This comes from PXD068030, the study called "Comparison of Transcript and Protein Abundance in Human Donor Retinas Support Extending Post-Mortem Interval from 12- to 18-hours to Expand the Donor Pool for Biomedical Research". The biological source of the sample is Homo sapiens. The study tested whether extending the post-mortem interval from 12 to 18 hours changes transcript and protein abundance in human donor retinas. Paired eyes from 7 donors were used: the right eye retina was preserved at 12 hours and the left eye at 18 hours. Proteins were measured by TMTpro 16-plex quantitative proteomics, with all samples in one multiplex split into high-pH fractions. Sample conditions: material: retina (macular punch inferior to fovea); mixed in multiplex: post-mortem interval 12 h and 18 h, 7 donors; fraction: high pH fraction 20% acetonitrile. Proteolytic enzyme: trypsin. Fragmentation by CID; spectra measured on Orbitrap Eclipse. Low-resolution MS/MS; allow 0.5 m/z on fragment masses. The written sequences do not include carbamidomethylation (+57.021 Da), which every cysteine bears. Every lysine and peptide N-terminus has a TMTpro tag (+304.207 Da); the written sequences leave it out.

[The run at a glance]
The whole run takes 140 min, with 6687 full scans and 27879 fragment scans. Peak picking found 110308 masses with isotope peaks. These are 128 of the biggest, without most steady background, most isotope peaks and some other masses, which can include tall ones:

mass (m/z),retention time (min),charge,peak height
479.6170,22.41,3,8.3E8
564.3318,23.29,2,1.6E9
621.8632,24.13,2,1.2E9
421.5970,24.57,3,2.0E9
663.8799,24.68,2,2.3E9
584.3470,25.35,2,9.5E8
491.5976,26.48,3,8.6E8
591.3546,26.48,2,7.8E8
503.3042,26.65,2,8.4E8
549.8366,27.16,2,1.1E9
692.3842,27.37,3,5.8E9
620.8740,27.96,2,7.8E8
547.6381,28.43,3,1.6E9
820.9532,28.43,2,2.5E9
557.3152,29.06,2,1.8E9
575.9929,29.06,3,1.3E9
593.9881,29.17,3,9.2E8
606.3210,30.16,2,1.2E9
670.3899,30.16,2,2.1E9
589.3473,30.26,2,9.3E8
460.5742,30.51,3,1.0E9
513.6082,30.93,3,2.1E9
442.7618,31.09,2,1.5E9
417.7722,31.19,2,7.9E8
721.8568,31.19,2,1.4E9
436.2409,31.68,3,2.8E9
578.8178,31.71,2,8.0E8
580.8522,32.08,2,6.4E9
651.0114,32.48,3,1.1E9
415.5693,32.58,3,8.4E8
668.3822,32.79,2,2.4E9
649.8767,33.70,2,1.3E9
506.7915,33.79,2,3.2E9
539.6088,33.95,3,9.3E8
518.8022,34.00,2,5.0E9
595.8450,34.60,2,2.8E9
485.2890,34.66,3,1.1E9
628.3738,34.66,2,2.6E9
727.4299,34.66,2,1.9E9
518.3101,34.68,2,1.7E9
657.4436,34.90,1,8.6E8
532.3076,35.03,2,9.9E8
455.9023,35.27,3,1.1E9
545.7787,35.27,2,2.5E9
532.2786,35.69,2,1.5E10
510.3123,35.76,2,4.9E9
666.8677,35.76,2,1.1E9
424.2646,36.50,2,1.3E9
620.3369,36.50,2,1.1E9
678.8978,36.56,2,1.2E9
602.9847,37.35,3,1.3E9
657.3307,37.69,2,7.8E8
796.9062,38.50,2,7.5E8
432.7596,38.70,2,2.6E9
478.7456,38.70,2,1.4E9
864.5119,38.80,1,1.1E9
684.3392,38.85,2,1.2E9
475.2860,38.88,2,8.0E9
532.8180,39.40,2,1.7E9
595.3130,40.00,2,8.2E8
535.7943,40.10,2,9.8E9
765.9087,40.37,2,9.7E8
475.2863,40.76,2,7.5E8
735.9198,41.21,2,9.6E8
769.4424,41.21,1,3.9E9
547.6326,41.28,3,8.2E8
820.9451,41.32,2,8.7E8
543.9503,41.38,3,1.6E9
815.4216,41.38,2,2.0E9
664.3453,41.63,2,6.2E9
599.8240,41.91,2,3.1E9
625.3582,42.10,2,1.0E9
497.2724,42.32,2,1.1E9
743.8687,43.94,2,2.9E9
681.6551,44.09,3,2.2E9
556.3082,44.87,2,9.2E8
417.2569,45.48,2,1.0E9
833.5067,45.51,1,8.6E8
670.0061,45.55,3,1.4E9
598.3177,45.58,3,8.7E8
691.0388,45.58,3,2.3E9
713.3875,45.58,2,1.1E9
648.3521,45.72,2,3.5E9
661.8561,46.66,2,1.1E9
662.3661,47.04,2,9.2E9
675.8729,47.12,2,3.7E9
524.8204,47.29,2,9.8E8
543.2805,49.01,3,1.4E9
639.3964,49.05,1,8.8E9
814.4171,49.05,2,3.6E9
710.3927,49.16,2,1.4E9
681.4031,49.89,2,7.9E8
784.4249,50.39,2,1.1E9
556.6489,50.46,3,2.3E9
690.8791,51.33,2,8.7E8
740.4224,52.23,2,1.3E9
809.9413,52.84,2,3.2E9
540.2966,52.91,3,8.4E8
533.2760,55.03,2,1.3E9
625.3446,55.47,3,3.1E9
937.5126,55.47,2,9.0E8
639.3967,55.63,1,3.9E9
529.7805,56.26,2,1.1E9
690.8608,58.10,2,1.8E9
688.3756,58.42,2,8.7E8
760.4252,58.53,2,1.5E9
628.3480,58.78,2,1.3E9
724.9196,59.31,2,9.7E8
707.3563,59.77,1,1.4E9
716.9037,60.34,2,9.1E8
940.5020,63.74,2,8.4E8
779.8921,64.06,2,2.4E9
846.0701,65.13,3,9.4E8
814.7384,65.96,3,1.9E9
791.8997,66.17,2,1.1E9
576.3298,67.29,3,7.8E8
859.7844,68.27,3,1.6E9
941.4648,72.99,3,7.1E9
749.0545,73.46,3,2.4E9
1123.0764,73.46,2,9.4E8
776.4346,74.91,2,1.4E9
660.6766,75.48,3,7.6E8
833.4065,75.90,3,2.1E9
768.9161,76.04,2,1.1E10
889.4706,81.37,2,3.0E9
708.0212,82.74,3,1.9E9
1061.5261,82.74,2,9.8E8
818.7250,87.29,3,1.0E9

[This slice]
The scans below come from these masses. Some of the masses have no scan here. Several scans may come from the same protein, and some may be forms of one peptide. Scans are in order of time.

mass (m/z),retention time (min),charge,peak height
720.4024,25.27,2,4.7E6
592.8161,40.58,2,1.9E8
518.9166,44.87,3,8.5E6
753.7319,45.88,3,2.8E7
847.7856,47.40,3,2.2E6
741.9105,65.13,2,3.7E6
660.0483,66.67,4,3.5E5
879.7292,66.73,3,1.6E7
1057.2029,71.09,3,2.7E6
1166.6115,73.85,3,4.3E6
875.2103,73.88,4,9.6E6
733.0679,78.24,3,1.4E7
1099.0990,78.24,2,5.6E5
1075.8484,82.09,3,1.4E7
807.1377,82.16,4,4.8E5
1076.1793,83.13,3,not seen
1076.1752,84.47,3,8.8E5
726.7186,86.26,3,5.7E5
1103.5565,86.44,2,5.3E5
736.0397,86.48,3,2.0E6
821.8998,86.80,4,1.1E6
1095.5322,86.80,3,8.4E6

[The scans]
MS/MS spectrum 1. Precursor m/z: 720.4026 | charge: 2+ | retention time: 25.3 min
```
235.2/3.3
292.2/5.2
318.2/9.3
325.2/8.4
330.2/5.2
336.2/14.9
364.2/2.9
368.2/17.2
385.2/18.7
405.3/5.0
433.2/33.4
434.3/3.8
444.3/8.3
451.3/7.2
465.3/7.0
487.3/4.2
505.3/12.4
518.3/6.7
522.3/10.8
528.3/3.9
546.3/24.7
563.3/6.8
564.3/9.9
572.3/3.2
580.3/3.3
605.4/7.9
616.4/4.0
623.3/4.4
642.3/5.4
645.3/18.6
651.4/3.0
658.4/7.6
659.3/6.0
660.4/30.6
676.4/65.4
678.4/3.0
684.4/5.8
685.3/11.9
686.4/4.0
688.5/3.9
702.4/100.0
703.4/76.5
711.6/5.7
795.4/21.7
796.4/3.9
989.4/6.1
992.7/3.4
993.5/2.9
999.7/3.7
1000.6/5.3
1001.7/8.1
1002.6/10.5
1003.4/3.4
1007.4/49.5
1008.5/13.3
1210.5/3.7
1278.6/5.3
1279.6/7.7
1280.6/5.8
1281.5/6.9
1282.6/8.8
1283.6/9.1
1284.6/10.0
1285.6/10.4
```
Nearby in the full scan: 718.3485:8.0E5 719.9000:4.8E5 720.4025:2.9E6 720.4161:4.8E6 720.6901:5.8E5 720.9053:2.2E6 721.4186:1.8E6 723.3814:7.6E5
Interpreted peaks:
y1 451.3
y2 580.3
y3 651.4
y5 795.4
y7 1007.4
b1 433.2
b3 645.3
b4 702.4
b7 989.4
y2-17 563.3
b4-18 684.4
b4-17 685.3
a1 405.3
b4-17 isotope 686.4
y5 isotope 796.4
y7 isotope 1008.5
Rank 1: QPDGSAEK [0.80]

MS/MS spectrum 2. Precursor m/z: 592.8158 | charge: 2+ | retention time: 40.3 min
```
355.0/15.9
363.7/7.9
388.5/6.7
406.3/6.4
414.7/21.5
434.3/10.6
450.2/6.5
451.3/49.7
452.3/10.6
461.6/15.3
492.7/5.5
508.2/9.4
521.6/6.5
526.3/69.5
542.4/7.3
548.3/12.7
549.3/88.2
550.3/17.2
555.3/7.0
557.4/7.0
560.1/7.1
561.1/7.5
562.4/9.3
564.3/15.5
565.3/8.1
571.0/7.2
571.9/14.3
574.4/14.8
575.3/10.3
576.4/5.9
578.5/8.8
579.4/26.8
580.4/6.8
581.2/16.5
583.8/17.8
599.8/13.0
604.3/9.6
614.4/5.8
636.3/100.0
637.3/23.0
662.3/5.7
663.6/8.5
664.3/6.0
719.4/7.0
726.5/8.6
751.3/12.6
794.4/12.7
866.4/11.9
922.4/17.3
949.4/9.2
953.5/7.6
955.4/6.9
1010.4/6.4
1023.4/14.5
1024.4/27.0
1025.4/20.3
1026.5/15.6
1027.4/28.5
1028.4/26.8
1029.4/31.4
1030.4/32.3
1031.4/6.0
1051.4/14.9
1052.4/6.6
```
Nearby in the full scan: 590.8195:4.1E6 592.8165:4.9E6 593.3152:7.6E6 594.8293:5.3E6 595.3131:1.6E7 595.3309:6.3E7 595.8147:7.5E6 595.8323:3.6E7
Interpreted peaks:
y6 636.3
y7 751.3
b1 434.3
b2 549.3
b3 662.3
b4 719.4
b5 866.4
b6 953.5
b7 1010.4
a1 406.3
prec-18(2+) 583.8
b2 isotope 550.3
y6 isotope 637.3
Rank 1: EDLGFSGR [0.99]

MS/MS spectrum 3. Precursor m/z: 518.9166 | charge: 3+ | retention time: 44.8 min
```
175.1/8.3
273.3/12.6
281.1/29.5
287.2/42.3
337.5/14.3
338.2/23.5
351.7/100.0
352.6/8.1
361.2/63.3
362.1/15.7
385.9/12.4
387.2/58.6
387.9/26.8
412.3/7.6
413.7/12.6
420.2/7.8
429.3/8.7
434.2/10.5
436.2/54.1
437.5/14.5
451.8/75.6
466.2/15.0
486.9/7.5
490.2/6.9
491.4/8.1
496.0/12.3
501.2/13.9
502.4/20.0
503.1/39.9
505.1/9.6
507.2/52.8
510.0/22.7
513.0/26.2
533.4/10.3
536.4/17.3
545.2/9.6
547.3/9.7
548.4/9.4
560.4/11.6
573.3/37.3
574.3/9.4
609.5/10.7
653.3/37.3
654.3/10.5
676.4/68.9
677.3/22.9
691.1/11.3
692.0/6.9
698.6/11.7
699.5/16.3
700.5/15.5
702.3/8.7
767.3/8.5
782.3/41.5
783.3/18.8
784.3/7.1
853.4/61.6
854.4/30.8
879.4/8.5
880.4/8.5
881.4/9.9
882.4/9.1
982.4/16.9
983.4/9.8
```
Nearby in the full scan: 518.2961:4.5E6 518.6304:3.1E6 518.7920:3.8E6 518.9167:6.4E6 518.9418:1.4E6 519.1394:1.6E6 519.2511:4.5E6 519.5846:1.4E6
Interpreted peaks:
y1 175.1
y2 338.2
y4 653.3
y5 782.3
y6 853.4
y7 982.4
y8(2+) 560.4
b1 436.2
b2 573.3
b2(2+) 287.2
b3 702.3
b3(2+) 351.7
b4(2+) 387.2
b5(2+) 451.8
b7(2+) 609.5
b8(2+) 691.1
b6-18(2+) or y3-17 507.2
prec-18(3+) 513.0
b2 isotope 574.3
y4 isotope 654.3
y5 isotope 783.3
y6 isotope 854.4
y7 isotope 983.4
Rank 1: MHEAEEWYR [0.99]

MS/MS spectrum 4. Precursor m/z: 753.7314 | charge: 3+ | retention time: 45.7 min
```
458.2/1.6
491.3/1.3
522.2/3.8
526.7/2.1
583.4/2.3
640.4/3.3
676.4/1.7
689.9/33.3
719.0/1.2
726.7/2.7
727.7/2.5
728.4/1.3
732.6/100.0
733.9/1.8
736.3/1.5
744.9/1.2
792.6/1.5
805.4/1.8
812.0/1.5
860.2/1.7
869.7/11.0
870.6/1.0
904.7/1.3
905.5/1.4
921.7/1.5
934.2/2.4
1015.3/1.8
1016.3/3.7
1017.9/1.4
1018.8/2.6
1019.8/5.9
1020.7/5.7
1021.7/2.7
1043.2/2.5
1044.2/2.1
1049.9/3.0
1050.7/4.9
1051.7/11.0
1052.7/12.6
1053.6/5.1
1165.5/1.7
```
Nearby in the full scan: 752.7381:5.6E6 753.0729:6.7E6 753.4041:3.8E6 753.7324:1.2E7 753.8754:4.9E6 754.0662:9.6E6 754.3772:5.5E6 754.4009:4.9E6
Interpreted peaks:
y4 522.2
b10(2+) 869.7
b11(2+) 934.2
b13(2+) 1043.2
y6-18 1051.7
y6-17 1052.7
y6-17 isotope 1053.6
Rank 1: LEEEGQSLKDEM[+15.9949]AR [0.99]

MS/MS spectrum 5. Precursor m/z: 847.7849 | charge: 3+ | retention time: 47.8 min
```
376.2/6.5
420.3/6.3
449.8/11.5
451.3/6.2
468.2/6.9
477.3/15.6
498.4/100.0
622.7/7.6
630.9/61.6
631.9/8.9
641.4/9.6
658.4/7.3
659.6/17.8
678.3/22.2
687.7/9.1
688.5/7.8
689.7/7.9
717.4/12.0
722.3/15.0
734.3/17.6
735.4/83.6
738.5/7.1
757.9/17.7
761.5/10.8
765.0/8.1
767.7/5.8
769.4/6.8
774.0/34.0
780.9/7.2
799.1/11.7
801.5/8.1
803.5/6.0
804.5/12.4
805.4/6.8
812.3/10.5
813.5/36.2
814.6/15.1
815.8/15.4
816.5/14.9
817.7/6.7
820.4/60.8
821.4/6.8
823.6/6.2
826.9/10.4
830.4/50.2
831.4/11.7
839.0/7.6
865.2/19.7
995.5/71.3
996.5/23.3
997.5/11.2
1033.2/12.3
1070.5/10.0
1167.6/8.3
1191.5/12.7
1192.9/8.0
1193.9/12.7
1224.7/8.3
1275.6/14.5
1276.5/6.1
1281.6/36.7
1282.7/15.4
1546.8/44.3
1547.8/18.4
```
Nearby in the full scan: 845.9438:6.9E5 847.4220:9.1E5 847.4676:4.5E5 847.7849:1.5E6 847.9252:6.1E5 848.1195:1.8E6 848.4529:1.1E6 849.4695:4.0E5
Interpreted peaks:
y3 376.2
y7 801.5
y8(2+) 449.8
y9 995.5
y9(2+) 498.4
y12(2+) 630.9
y13(2+) 659.6
y14(2+) 687.7
y16(2+) 780.9
y17(2+) 816.5
y18(2+) 865.2
b6 813.5
b10 1167.6
b11 1224.7
b12 1281.6
b12(2+) 641.4
b13(2+) 689.7
b14(2+) 738.5
b15 1546.8
b15(2+) 774.0
b15-18(2+) 765.0
b2 or y4 477.3
b20(2+) or y22(2+) 1033.2
b6 isotope 814.6
y9 isotope 996.5
b12 isotope 1282.7
b15 isotope 1547.8
Rank 1: TAPPAAPAGEGGPPAPPPNLTSNR [0.90]

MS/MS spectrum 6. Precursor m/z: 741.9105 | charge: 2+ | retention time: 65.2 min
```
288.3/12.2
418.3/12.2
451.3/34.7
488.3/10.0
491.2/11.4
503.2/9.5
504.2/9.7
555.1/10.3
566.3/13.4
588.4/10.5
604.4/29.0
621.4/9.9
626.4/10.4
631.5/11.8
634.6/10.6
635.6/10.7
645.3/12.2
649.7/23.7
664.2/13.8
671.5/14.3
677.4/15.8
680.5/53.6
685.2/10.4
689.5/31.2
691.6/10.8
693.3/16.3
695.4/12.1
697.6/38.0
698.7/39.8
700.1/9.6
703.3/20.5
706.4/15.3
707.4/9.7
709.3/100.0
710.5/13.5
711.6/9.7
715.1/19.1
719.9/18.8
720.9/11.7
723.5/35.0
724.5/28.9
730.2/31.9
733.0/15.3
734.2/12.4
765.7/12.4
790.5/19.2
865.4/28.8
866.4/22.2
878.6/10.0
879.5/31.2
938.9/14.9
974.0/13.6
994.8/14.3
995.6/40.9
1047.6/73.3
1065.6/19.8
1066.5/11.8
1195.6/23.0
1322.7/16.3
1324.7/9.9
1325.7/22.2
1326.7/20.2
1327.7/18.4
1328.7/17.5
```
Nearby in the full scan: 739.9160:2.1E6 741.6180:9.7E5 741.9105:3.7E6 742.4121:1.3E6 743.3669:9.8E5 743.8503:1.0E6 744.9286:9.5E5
Interpreted peaks:
y2 288.3
y4 488.3
y7 879.5
y9 1065.6
b1 418.3
b3 604.4
b4 703.3
b6 995.6
b8 1195.6
prec-18(2+) 733.0
Rank 1: LADVYQ[+0.9840]AELR [0.99]

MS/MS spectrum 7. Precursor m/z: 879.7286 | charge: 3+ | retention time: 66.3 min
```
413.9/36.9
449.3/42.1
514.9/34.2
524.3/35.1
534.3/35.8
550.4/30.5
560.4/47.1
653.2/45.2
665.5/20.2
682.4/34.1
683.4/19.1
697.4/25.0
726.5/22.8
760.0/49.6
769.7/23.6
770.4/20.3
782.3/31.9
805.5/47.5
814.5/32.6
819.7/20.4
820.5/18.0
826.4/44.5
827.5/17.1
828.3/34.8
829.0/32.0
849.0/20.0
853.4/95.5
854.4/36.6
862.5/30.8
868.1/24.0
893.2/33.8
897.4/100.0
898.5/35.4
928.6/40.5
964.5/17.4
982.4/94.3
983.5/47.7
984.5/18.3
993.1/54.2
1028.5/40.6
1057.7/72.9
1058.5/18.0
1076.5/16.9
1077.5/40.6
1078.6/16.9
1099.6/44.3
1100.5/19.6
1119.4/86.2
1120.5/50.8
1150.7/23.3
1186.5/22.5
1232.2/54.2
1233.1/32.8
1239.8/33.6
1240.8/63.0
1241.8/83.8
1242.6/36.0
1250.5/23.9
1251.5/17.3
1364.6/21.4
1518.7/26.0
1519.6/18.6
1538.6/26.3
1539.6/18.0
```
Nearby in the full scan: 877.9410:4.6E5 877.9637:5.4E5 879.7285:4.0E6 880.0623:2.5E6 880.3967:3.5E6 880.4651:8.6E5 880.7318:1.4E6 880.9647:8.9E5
Against scan 3, the neutral mass is about 1082.44 Da heavier. Shared peaks include scan 3's y4, y5, y6, y7 and y8(2+). Moved by the same mass, divided by the ion's charge: that scan's b1 to 1518.7 (b11 here), b2(2+) to 828.3 (b12(2+) here), b3(2+) to 893.2 (b13(2+) here), b4(2+) to 928.6 (b14(2+) here), b5(2+) to 993.1 (b15(2+) here).
Interpreted peaks:
y3 524.3
y4 653.2
y5 782.3
y6 853.4
y7 982.4
y8 1119.4
y8(2+) 560.4
y9 1250.5
y10 1364.6
y11(2+) 726.5
y12 1538.6
y12(2+) 769.7
y13(2+) 805.5
b2 534.3
b3 697.4
b4 826.4
b5 897.4
b6 1028.5
b7 1099.6
b8 1186.5
b11 1518.7
b11(2+) 760.0
b12(2+) 828.3
b13(2+) 893.2
b14(2+) 928.6
b15(2+) 993.1
b16(2+) 1057.7
b17(2+) 1150.7
b18(2+) 1232.2
b4 isotope 827.5
y6 isotope 854.4
b5 isotope 898.5
y7 isotope 983.5
b7 isotope 1100.5
y8 isotope 1120.5
y9 isotope 1251.5
b11 isotope 1519.6
y12 isotope 1539.6
Rank 1: TQYEAMASSNMHEAEEWYR [0.99]

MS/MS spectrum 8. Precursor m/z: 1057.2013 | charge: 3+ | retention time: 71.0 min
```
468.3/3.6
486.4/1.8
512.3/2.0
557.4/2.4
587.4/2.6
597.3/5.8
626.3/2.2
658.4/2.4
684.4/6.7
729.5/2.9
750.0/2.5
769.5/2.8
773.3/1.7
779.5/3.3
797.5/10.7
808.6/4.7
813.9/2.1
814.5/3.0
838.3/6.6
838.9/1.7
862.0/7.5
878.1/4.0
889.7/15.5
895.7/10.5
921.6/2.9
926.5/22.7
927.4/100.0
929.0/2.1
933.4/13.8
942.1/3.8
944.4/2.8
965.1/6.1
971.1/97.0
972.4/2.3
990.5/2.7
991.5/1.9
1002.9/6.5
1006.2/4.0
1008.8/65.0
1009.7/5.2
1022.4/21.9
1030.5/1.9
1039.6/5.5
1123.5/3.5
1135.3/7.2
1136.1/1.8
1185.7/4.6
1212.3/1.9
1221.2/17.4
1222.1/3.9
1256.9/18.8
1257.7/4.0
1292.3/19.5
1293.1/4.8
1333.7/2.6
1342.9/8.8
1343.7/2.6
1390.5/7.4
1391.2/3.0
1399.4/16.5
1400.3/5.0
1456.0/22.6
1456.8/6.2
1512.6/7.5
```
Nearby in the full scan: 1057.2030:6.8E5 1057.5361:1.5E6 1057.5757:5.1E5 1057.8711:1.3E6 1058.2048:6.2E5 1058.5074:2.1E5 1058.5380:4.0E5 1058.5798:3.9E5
Interpreted peaks:
y4 486.4
y5 587.4
y6 658.4
y7 729.5
y10 1030.5
b10(2+) 750.0
b11(2+) 813.9
b12(2+) 878.1
b13(2+) 942.1
b14(2+) 1006.2
b16(2+) 1135.3
b17(2+) 1185.7
b18(2+) 1221.2
b19(2+) 1256.9
b20(2+) 1292.3
b21(2+) 1342.9
b22(2+) 1399.4
b23(2+) 1456.0
b24(2+) 1512.6
y4-18 468.3
b13-17(2+) or b13-18(2+) 933.4
Rank 1: AACEQLHQQQQQQQEETAAATLLLQ [0.99]

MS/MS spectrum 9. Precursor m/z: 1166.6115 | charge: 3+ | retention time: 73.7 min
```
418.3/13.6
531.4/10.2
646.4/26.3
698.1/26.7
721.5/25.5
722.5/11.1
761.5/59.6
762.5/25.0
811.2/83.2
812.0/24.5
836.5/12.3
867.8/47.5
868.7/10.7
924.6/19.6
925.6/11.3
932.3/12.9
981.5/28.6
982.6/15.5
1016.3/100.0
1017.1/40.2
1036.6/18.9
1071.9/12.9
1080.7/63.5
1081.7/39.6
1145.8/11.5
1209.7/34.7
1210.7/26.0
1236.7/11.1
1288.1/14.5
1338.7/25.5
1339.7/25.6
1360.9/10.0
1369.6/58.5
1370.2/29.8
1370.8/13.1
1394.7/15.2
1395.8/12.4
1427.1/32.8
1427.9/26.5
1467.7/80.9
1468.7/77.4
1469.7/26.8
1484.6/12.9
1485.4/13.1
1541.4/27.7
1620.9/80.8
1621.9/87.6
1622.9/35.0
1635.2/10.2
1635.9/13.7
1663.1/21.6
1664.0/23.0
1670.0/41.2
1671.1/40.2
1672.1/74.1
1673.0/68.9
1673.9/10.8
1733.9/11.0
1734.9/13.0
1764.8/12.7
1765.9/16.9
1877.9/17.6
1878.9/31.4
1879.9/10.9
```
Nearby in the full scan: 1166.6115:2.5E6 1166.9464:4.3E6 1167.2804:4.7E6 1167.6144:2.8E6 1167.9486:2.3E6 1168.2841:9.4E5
Interpreted peaks:
y3 721.5
y4 836.5
y6 1036.6
y8 1236.7
y10 1394.7
y10(2+) 698.1
y12 1620.9
y12(2+) 811.2
y13 1733.9
y13(2+) 867.8
y14(2+) 932.3
y16(2+) 1016.3
y21(2+) 1288.1
y22(2+) 1369.6
y23(2+) 1427.1
y24(2+) 1484.6
b1 418.3
b2 531.4
b3 646.4
b4 761.5
b5 924.6
b6 981.5
b9 1338.7
b10 1467.7
b12 1635.9
b13 1764.8
b14 1877.9
y17(2+) or b7 1080.7
y19(2+) or b8 1209.7
y3 isotope 722.5
b4 isotope 762.5
b5 isotope 925.6
b6 isotope 982.6
b9 isotope 1339.7
y10 isotope 1395.8
b10 isotope 1468.7
y12 isotope 1621.9
y13 isotope 1734.9
b13 isotope 1765.9
Rank 1: LIDDYGVEEEPAELPEGTSLTVDNKR [0.99]

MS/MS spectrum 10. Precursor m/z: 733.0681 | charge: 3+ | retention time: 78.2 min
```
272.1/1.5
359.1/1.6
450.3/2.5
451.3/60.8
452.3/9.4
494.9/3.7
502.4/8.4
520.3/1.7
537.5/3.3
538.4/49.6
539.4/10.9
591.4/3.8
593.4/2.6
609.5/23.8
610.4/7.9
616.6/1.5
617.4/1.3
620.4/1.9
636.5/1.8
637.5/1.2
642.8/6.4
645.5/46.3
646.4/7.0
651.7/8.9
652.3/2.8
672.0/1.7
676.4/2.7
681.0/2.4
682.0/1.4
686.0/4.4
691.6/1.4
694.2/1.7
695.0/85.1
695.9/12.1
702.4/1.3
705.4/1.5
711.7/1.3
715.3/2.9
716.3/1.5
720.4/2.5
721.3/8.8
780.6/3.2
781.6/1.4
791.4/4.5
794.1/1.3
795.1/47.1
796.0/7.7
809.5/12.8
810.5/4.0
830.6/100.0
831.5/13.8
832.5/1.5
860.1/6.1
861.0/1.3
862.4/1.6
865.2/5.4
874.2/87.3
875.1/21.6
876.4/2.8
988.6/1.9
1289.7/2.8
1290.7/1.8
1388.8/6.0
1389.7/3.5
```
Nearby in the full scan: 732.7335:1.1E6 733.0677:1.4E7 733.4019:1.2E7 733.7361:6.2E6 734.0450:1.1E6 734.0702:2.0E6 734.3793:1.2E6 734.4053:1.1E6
Interpreted peaks:
y1 451.3
y2 538.4
y3 609.5
y5 809.5
b3 676.4
b6 988.6
b9 1289.7
b9(2+) 645.5
b10 1388.8
b10(2+) 695.0
b12(2+) 795.1
b13(2+) 830.6
b14(2+) 874.2
y3-18 591.4
y4-18 720.4
y5-18 791.4
b10-18(2+) 686.0
b14-18(2+) 865.2
b11-18(2+) or y4-17 721.3
y1 isotope 452.3
y2 isotope 539.4
y3 isotope 610.4
y5 isotope 810.5
b9 isotope 1290.7
b10 isotope 1389.7
Rank 1: ELEAQLDDAVAEASK [0.99]

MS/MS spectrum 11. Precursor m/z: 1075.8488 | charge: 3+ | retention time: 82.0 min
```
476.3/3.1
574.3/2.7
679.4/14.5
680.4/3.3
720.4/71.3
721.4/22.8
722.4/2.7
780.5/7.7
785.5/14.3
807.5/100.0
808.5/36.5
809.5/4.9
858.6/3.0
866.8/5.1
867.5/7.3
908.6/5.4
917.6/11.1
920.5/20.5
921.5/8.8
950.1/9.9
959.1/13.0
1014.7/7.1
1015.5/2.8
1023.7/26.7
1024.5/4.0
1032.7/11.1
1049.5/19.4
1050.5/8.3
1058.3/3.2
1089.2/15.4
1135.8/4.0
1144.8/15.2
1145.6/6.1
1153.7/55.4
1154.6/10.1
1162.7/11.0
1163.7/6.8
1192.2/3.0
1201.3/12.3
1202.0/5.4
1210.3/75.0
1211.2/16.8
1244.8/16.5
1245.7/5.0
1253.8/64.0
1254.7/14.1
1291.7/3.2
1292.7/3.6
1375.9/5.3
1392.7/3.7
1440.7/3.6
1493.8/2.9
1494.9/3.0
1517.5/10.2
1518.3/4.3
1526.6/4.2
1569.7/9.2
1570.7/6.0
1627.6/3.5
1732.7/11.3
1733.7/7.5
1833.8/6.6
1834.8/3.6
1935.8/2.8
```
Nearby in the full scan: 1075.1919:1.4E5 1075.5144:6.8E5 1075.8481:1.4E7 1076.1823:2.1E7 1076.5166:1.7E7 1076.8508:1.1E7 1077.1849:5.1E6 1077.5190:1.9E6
Interpreted peaks:
y4 476.3
y6 720.4
y7 807.5
y8 920.5
y9 1049.5
y10 1162.7
y11 1291.7
y12 1392.7
y13 1493.8
b4 679.4
b5 780.5
b6 867.5
b11 1440.7
b12 1569.7
b12(2+) 785.5
b13 1732.7
b13(2+) 866.8
b14 1833.8
b14(2+) 917.6
b16(2+) 1032.7
b17(2+) 1089.2
b18(2+) 1153.7
b19(2+) 1210.3
b20(2+) 1253.8
b15-18(2+) 959.1
b16-18(2+) 1023.7
b19-18(2+) 1201.3
b20-18(2+) 1244.8
b18-18(2+) or y10-18 1144.8
b4 isotope 680.4
y6 isotope 721.4
y7 isotope 808.5
y8 isotope 921.5
y9 isotope 1050.5
y10 isotope 1163.7
y13 isotope 1494.9
b12 isotope 1570.7
b13 isotope 1733.7
b14 isotope 1834.8
Rank 1: SSTVTSDDNDNEYTTELELSPFSTIR [0.99]

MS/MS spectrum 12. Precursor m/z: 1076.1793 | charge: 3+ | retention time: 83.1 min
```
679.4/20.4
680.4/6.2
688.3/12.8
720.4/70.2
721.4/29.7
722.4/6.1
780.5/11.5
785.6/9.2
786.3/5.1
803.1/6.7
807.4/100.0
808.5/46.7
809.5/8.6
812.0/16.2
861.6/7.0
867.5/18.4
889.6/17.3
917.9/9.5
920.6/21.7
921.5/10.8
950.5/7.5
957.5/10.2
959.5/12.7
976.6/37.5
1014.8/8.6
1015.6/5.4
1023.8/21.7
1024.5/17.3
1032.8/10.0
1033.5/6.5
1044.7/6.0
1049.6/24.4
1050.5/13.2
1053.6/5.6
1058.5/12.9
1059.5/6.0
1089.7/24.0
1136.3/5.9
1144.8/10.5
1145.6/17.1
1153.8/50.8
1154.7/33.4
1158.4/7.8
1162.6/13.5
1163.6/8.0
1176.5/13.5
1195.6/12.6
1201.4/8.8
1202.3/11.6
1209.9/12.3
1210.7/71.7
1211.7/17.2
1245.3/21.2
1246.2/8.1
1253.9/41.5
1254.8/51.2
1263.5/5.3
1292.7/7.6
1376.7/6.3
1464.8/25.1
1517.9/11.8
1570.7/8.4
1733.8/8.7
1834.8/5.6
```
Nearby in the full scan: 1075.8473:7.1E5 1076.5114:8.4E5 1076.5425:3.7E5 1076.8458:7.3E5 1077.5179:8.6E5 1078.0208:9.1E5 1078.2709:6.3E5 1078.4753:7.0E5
Relative to scan 11, this peptide measures about 0.99 Da heavier. Shared peaks include that scan's b18(2+), b19(2+), b20(2+), y6, y7, y8, y9 and y10.
Interpreted peaks:
y6 720.4
y7 807.4
y8 920.6
y9 1049.6
y10 1162.6
b4 679.4
b5 780.5
b12 1570.7
b13 1733.8
b14 1834.8
b14(2+) 917.9
b17(2+) 1089.7
b18(2+) 1153.8
b19(2+) 1210.7
b20(2+) 1253.9
b15-18(2+) 959.5
b20-18(2+) 1245.3
b25-18(2+) 1517.9
b6 or b13(2+) 867.5
b4 isotope 680.4
y6 isotope 721.4
y7 isotope 808.5
y8 isotope 921.5
y9 isotope 1050.5
y10 isotope 1163.6
Rank 1: SSTVTSDDNDN[+0.9840]EYTTELELSPFSTIR [0.55] / SSTVTSDDN[+0.9840]DNEYTTELELSPFSTIR [0.40]
The fragments leave the site open.

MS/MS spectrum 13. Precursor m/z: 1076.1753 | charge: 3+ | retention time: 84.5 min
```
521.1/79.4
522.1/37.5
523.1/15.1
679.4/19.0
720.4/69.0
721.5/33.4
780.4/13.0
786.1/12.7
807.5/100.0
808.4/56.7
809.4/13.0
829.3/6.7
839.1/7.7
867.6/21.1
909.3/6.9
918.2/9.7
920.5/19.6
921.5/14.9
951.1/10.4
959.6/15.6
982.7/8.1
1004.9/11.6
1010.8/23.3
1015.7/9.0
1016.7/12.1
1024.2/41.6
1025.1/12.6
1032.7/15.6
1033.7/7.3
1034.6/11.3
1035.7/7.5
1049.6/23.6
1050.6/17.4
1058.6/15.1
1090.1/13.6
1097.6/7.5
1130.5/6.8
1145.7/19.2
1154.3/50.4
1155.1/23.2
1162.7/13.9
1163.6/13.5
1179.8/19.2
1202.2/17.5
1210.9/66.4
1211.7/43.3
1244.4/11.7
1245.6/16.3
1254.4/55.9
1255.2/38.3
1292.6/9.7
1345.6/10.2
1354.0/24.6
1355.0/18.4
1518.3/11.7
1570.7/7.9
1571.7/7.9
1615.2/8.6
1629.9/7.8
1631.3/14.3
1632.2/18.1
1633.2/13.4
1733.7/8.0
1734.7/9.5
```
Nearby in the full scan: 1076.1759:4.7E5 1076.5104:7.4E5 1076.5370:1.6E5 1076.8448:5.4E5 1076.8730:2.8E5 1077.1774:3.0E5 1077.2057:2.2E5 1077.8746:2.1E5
Compared with scan 11, this peptide measures about 0.98 Da heavier. Recurring here: that scan's b4, b5, y6, y7, y8, y9 and y10.
Interpreted peaks:
y6 720.4
y7 807.5
y8 920.5
y9 1049.6
y10 1162.7
y14(2+) 829.3
y16(2+) 951.1
b4 679.4
b5 780.4
b7 982.7
b8 1097.6
b12 1570.7
b13 1733.7
b14(2+) 918.2
b18(2+) 1154.3
b19(2+) 1210.9
b20(2+) 1254.4
y10-17 1145.7
b15-18(2+) 959.6
b16-18(2+) 1024.2
b13(2+) or b6 867.6
y6 isotope 721.5
y7 isotope 808.4
y9 isotope 1050.6
b12 isotope 1571.7
b13 isotope 1734.7
Rank 1: SSTVTSDDNDN[+0.9840]EYTTELELSPFSTIR [0.70] / SSTVTSDDN[+0.9840]DNEYTTELELSPFSTIR [0.25]
The fragments leave the site open.

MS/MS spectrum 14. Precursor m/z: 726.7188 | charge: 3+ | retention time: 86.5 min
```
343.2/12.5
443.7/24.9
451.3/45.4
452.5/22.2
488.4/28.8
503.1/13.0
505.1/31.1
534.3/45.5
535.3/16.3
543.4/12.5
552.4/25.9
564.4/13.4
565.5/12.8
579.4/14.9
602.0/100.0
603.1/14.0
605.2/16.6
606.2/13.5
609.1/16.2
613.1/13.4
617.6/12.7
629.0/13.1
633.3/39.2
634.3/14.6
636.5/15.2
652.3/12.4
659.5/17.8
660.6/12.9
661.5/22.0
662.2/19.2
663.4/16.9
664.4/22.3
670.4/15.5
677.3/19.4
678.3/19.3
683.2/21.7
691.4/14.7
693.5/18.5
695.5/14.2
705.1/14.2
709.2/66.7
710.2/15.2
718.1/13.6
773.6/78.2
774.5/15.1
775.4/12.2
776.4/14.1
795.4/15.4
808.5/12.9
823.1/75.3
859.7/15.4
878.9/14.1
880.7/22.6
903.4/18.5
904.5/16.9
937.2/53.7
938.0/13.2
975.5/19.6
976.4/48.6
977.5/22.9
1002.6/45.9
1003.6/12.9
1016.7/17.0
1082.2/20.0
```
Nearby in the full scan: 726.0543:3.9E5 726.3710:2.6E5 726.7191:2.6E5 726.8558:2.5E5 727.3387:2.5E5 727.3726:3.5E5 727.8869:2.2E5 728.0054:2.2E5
Interpreted peaks:
y4 534.3
y5 633.3
y8 976.4
b4 776.4
b6 975.5
b8(2+) 602.0
b9(2+) 659.5
b11(2+) 773.6
b12(2+) 823.1
b14(2+) 937.2
b15(2+) 1002.6
y4 isotope 535.3
y5 isotope 634.3
y8 isotope 977.5
Rank 1: LQQ[+0.9840]TQAQVDEVVDIMR [0.25] / LQ[+0.9840]QTQAQVDEVVDIMR [0.20] / LQQTQ[+0.9840]AQVDEVVDIMR [0.20] / LQQTQAQ[+0.9840]VDEVVDIMR [0.10]
The fragments leave the site open.

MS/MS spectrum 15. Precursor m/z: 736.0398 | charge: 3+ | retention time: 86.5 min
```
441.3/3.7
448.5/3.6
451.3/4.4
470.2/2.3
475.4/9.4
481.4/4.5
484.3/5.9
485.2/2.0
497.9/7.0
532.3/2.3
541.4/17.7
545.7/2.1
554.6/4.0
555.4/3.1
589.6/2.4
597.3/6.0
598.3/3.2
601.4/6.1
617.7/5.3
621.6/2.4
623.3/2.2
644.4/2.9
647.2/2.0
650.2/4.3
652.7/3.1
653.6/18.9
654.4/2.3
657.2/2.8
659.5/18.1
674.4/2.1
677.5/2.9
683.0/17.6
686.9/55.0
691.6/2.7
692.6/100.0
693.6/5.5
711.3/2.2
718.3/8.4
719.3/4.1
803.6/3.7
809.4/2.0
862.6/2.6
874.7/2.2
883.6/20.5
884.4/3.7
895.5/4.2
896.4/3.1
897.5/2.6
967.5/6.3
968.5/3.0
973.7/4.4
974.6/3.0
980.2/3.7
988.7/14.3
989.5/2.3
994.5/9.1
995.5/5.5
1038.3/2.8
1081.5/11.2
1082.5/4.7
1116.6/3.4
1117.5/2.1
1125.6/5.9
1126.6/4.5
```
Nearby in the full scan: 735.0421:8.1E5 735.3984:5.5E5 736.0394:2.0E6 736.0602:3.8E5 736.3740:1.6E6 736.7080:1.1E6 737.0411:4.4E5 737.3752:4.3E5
Interpreted peaks:
y4 441.3
y5 601.4
y10 1125.6
b2 597.3
b4 809.4
b6 967.5
b7 1081.5
b7(2+) 541.4
b10(2+) 683.0
b13(2+) 883.6
b15(2+) 988.7
y6-18 711.3
b2 isotope 598.3
b6 isotope 968.5
b7 isotope 1082.5
y10 isotope 1126.6
Rank 1: YEPDSANPDALQCPIVL [0.90]

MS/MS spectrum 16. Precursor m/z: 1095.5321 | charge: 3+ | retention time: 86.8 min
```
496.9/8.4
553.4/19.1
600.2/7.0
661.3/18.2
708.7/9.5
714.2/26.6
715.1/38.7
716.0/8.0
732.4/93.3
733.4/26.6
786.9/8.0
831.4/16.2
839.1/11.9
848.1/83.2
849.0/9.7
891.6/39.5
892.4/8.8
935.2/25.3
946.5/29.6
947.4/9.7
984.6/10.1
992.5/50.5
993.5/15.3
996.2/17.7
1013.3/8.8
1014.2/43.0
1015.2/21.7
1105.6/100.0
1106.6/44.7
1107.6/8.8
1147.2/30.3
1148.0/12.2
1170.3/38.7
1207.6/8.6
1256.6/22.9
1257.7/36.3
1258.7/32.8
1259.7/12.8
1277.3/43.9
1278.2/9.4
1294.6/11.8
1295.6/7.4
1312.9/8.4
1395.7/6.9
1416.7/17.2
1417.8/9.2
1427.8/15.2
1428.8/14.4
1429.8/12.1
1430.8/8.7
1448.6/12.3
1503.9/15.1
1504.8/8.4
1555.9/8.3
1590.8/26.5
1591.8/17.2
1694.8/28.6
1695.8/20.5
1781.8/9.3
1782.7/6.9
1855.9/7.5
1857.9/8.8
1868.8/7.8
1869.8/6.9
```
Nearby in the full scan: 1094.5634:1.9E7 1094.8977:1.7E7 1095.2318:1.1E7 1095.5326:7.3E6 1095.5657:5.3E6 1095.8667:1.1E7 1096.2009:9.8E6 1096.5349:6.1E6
Interpreted peaks:
y7 831.4
y8 946.5
y10 1207.6
y11 1294.6
y12 1395.7
y15 1694.8
y15(2+) 848.1
y16 1781.8
y16(2+) 891.6
y17 1868.8
y17(2+) 935.2
y18(2+) 984.6
y21(2+) 1147.2
y24(2+) 1312.9
b3 661.3
b6 992.5
b6(2+) 496.9
b7 1105.6
b7(2+) 553.4
b10 1416.7
b11 1503.9
b12 1590.8
b16(2+) 996.2
b19(2+) 1170.3
b26(2+) 1555.9
y5-17 600.2
y15-18(2+) 839.1
b4 or y6 732.4
y23(2+) or b21(2+) 1277.3
y8 isotope 947.4
b6 isotope 993.5
b7 isotope 1106.6
y11 isotope 1295.6
b10 isotope 1417.8
b11 isotope 1504.8
b12 isotope 1591.8
y15 isotope 1695.8
y16 isotope 1782.7
y17 isotope 1869.8
Rank 1: NLEAPYIPDVSSPSDTSNFDVDDDVLR [0.99]

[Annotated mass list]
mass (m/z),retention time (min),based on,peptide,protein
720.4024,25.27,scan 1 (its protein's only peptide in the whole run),QPDGSAEK (uncertain),"EXOG, if the peptide is right (rests on one peptide)"
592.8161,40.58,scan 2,EDLGFSGR,GPR37
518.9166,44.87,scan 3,MHEAEEWYR,GFAP
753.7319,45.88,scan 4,LEEEGQSLKDEM[+15.9949]AR,GFAP
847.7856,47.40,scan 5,TAPPAAPAGEGGPPAPPPNLTSNR,VAMP2
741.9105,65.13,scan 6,LADVYQ[+0.9840]AELR,GFAP
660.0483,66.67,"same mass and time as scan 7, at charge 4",TQYEAMASSNMHEAEEWYR,GFAP
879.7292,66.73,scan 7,TQYEAMASSNMHEAEEWYR,GFAP
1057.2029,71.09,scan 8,AACEQLHQQQQQQQEETAAATLLLQ,PURA
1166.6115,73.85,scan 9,LIDDYGVEEEPAELPEGTSLTVDNKR,PURA
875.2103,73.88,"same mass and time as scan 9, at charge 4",LIDDYGVEEEPAELPEGTSLTVDNKR,PURA
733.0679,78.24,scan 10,ELEAQLDDAVAEASK,CDC42BPB
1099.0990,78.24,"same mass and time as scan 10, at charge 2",ELEAQLDDAVAEASK,CDC42BPB
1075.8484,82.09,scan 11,SSTVTSDDNDNEYTTELELSPFSTIR,GPR37
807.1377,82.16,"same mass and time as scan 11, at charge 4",SSTVTSDDNDNEYTTELELSPFSTIR,GPR37
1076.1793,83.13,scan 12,SSTVTSDDNDN[+0.9840]EYTTELELSPFSTIR (site uncertain),GPR37
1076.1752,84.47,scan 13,SSTVTSDDNDN[+0.9840]EYTTELELSPFSTIR (site uncertain),GPR37
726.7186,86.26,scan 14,LQQ[+0.9840]TQAQVDEVVDIMR (only a guess),"VAMP2, if the peptide is right"
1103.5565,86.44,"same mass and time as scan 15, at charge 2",YEPDSANPDALQCPIVL,NSUN2
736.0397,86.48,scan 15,YEPDSANPDALQCPIVL,NSUN2
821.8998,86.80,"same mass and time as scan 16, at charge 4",NLEAPYIPDVSSPSDTSNFDVDDDVLR,CDC42BPB
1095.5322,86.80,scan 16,NLEAPYIPDVSSPSDTSNFDVDDDVLR,CDC42BPB

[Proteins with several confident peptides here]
- Scans 2, 11, 12 and 13: 2 peptides of Prosaposin receptor GPR37 (GPR37, O15354). These scans cover residues 406-413 and 575-600 of its 613 residues.
- Scans 3, 4, 6 and 7: 4 peptides of Glial fibrillary acidic protein (GFAP, P14136). These scans cover residues 112-121, 240-258 and 331-344 of its 432 residues.
- Scans 8 and 9: 2 peptides of Transcriptional activator protein Pur-alpha (PURA, Q00577). These scans cover residues 205-230 and 290-314 of its 322 residues.
- Scans 10 and 16: 2 peptides of Serine/threonine-protein kinase MRCK beta (CDC42BPB, Q9Y5S2). These scans cover residues 352-378 and 628-642 of its 1711 residues.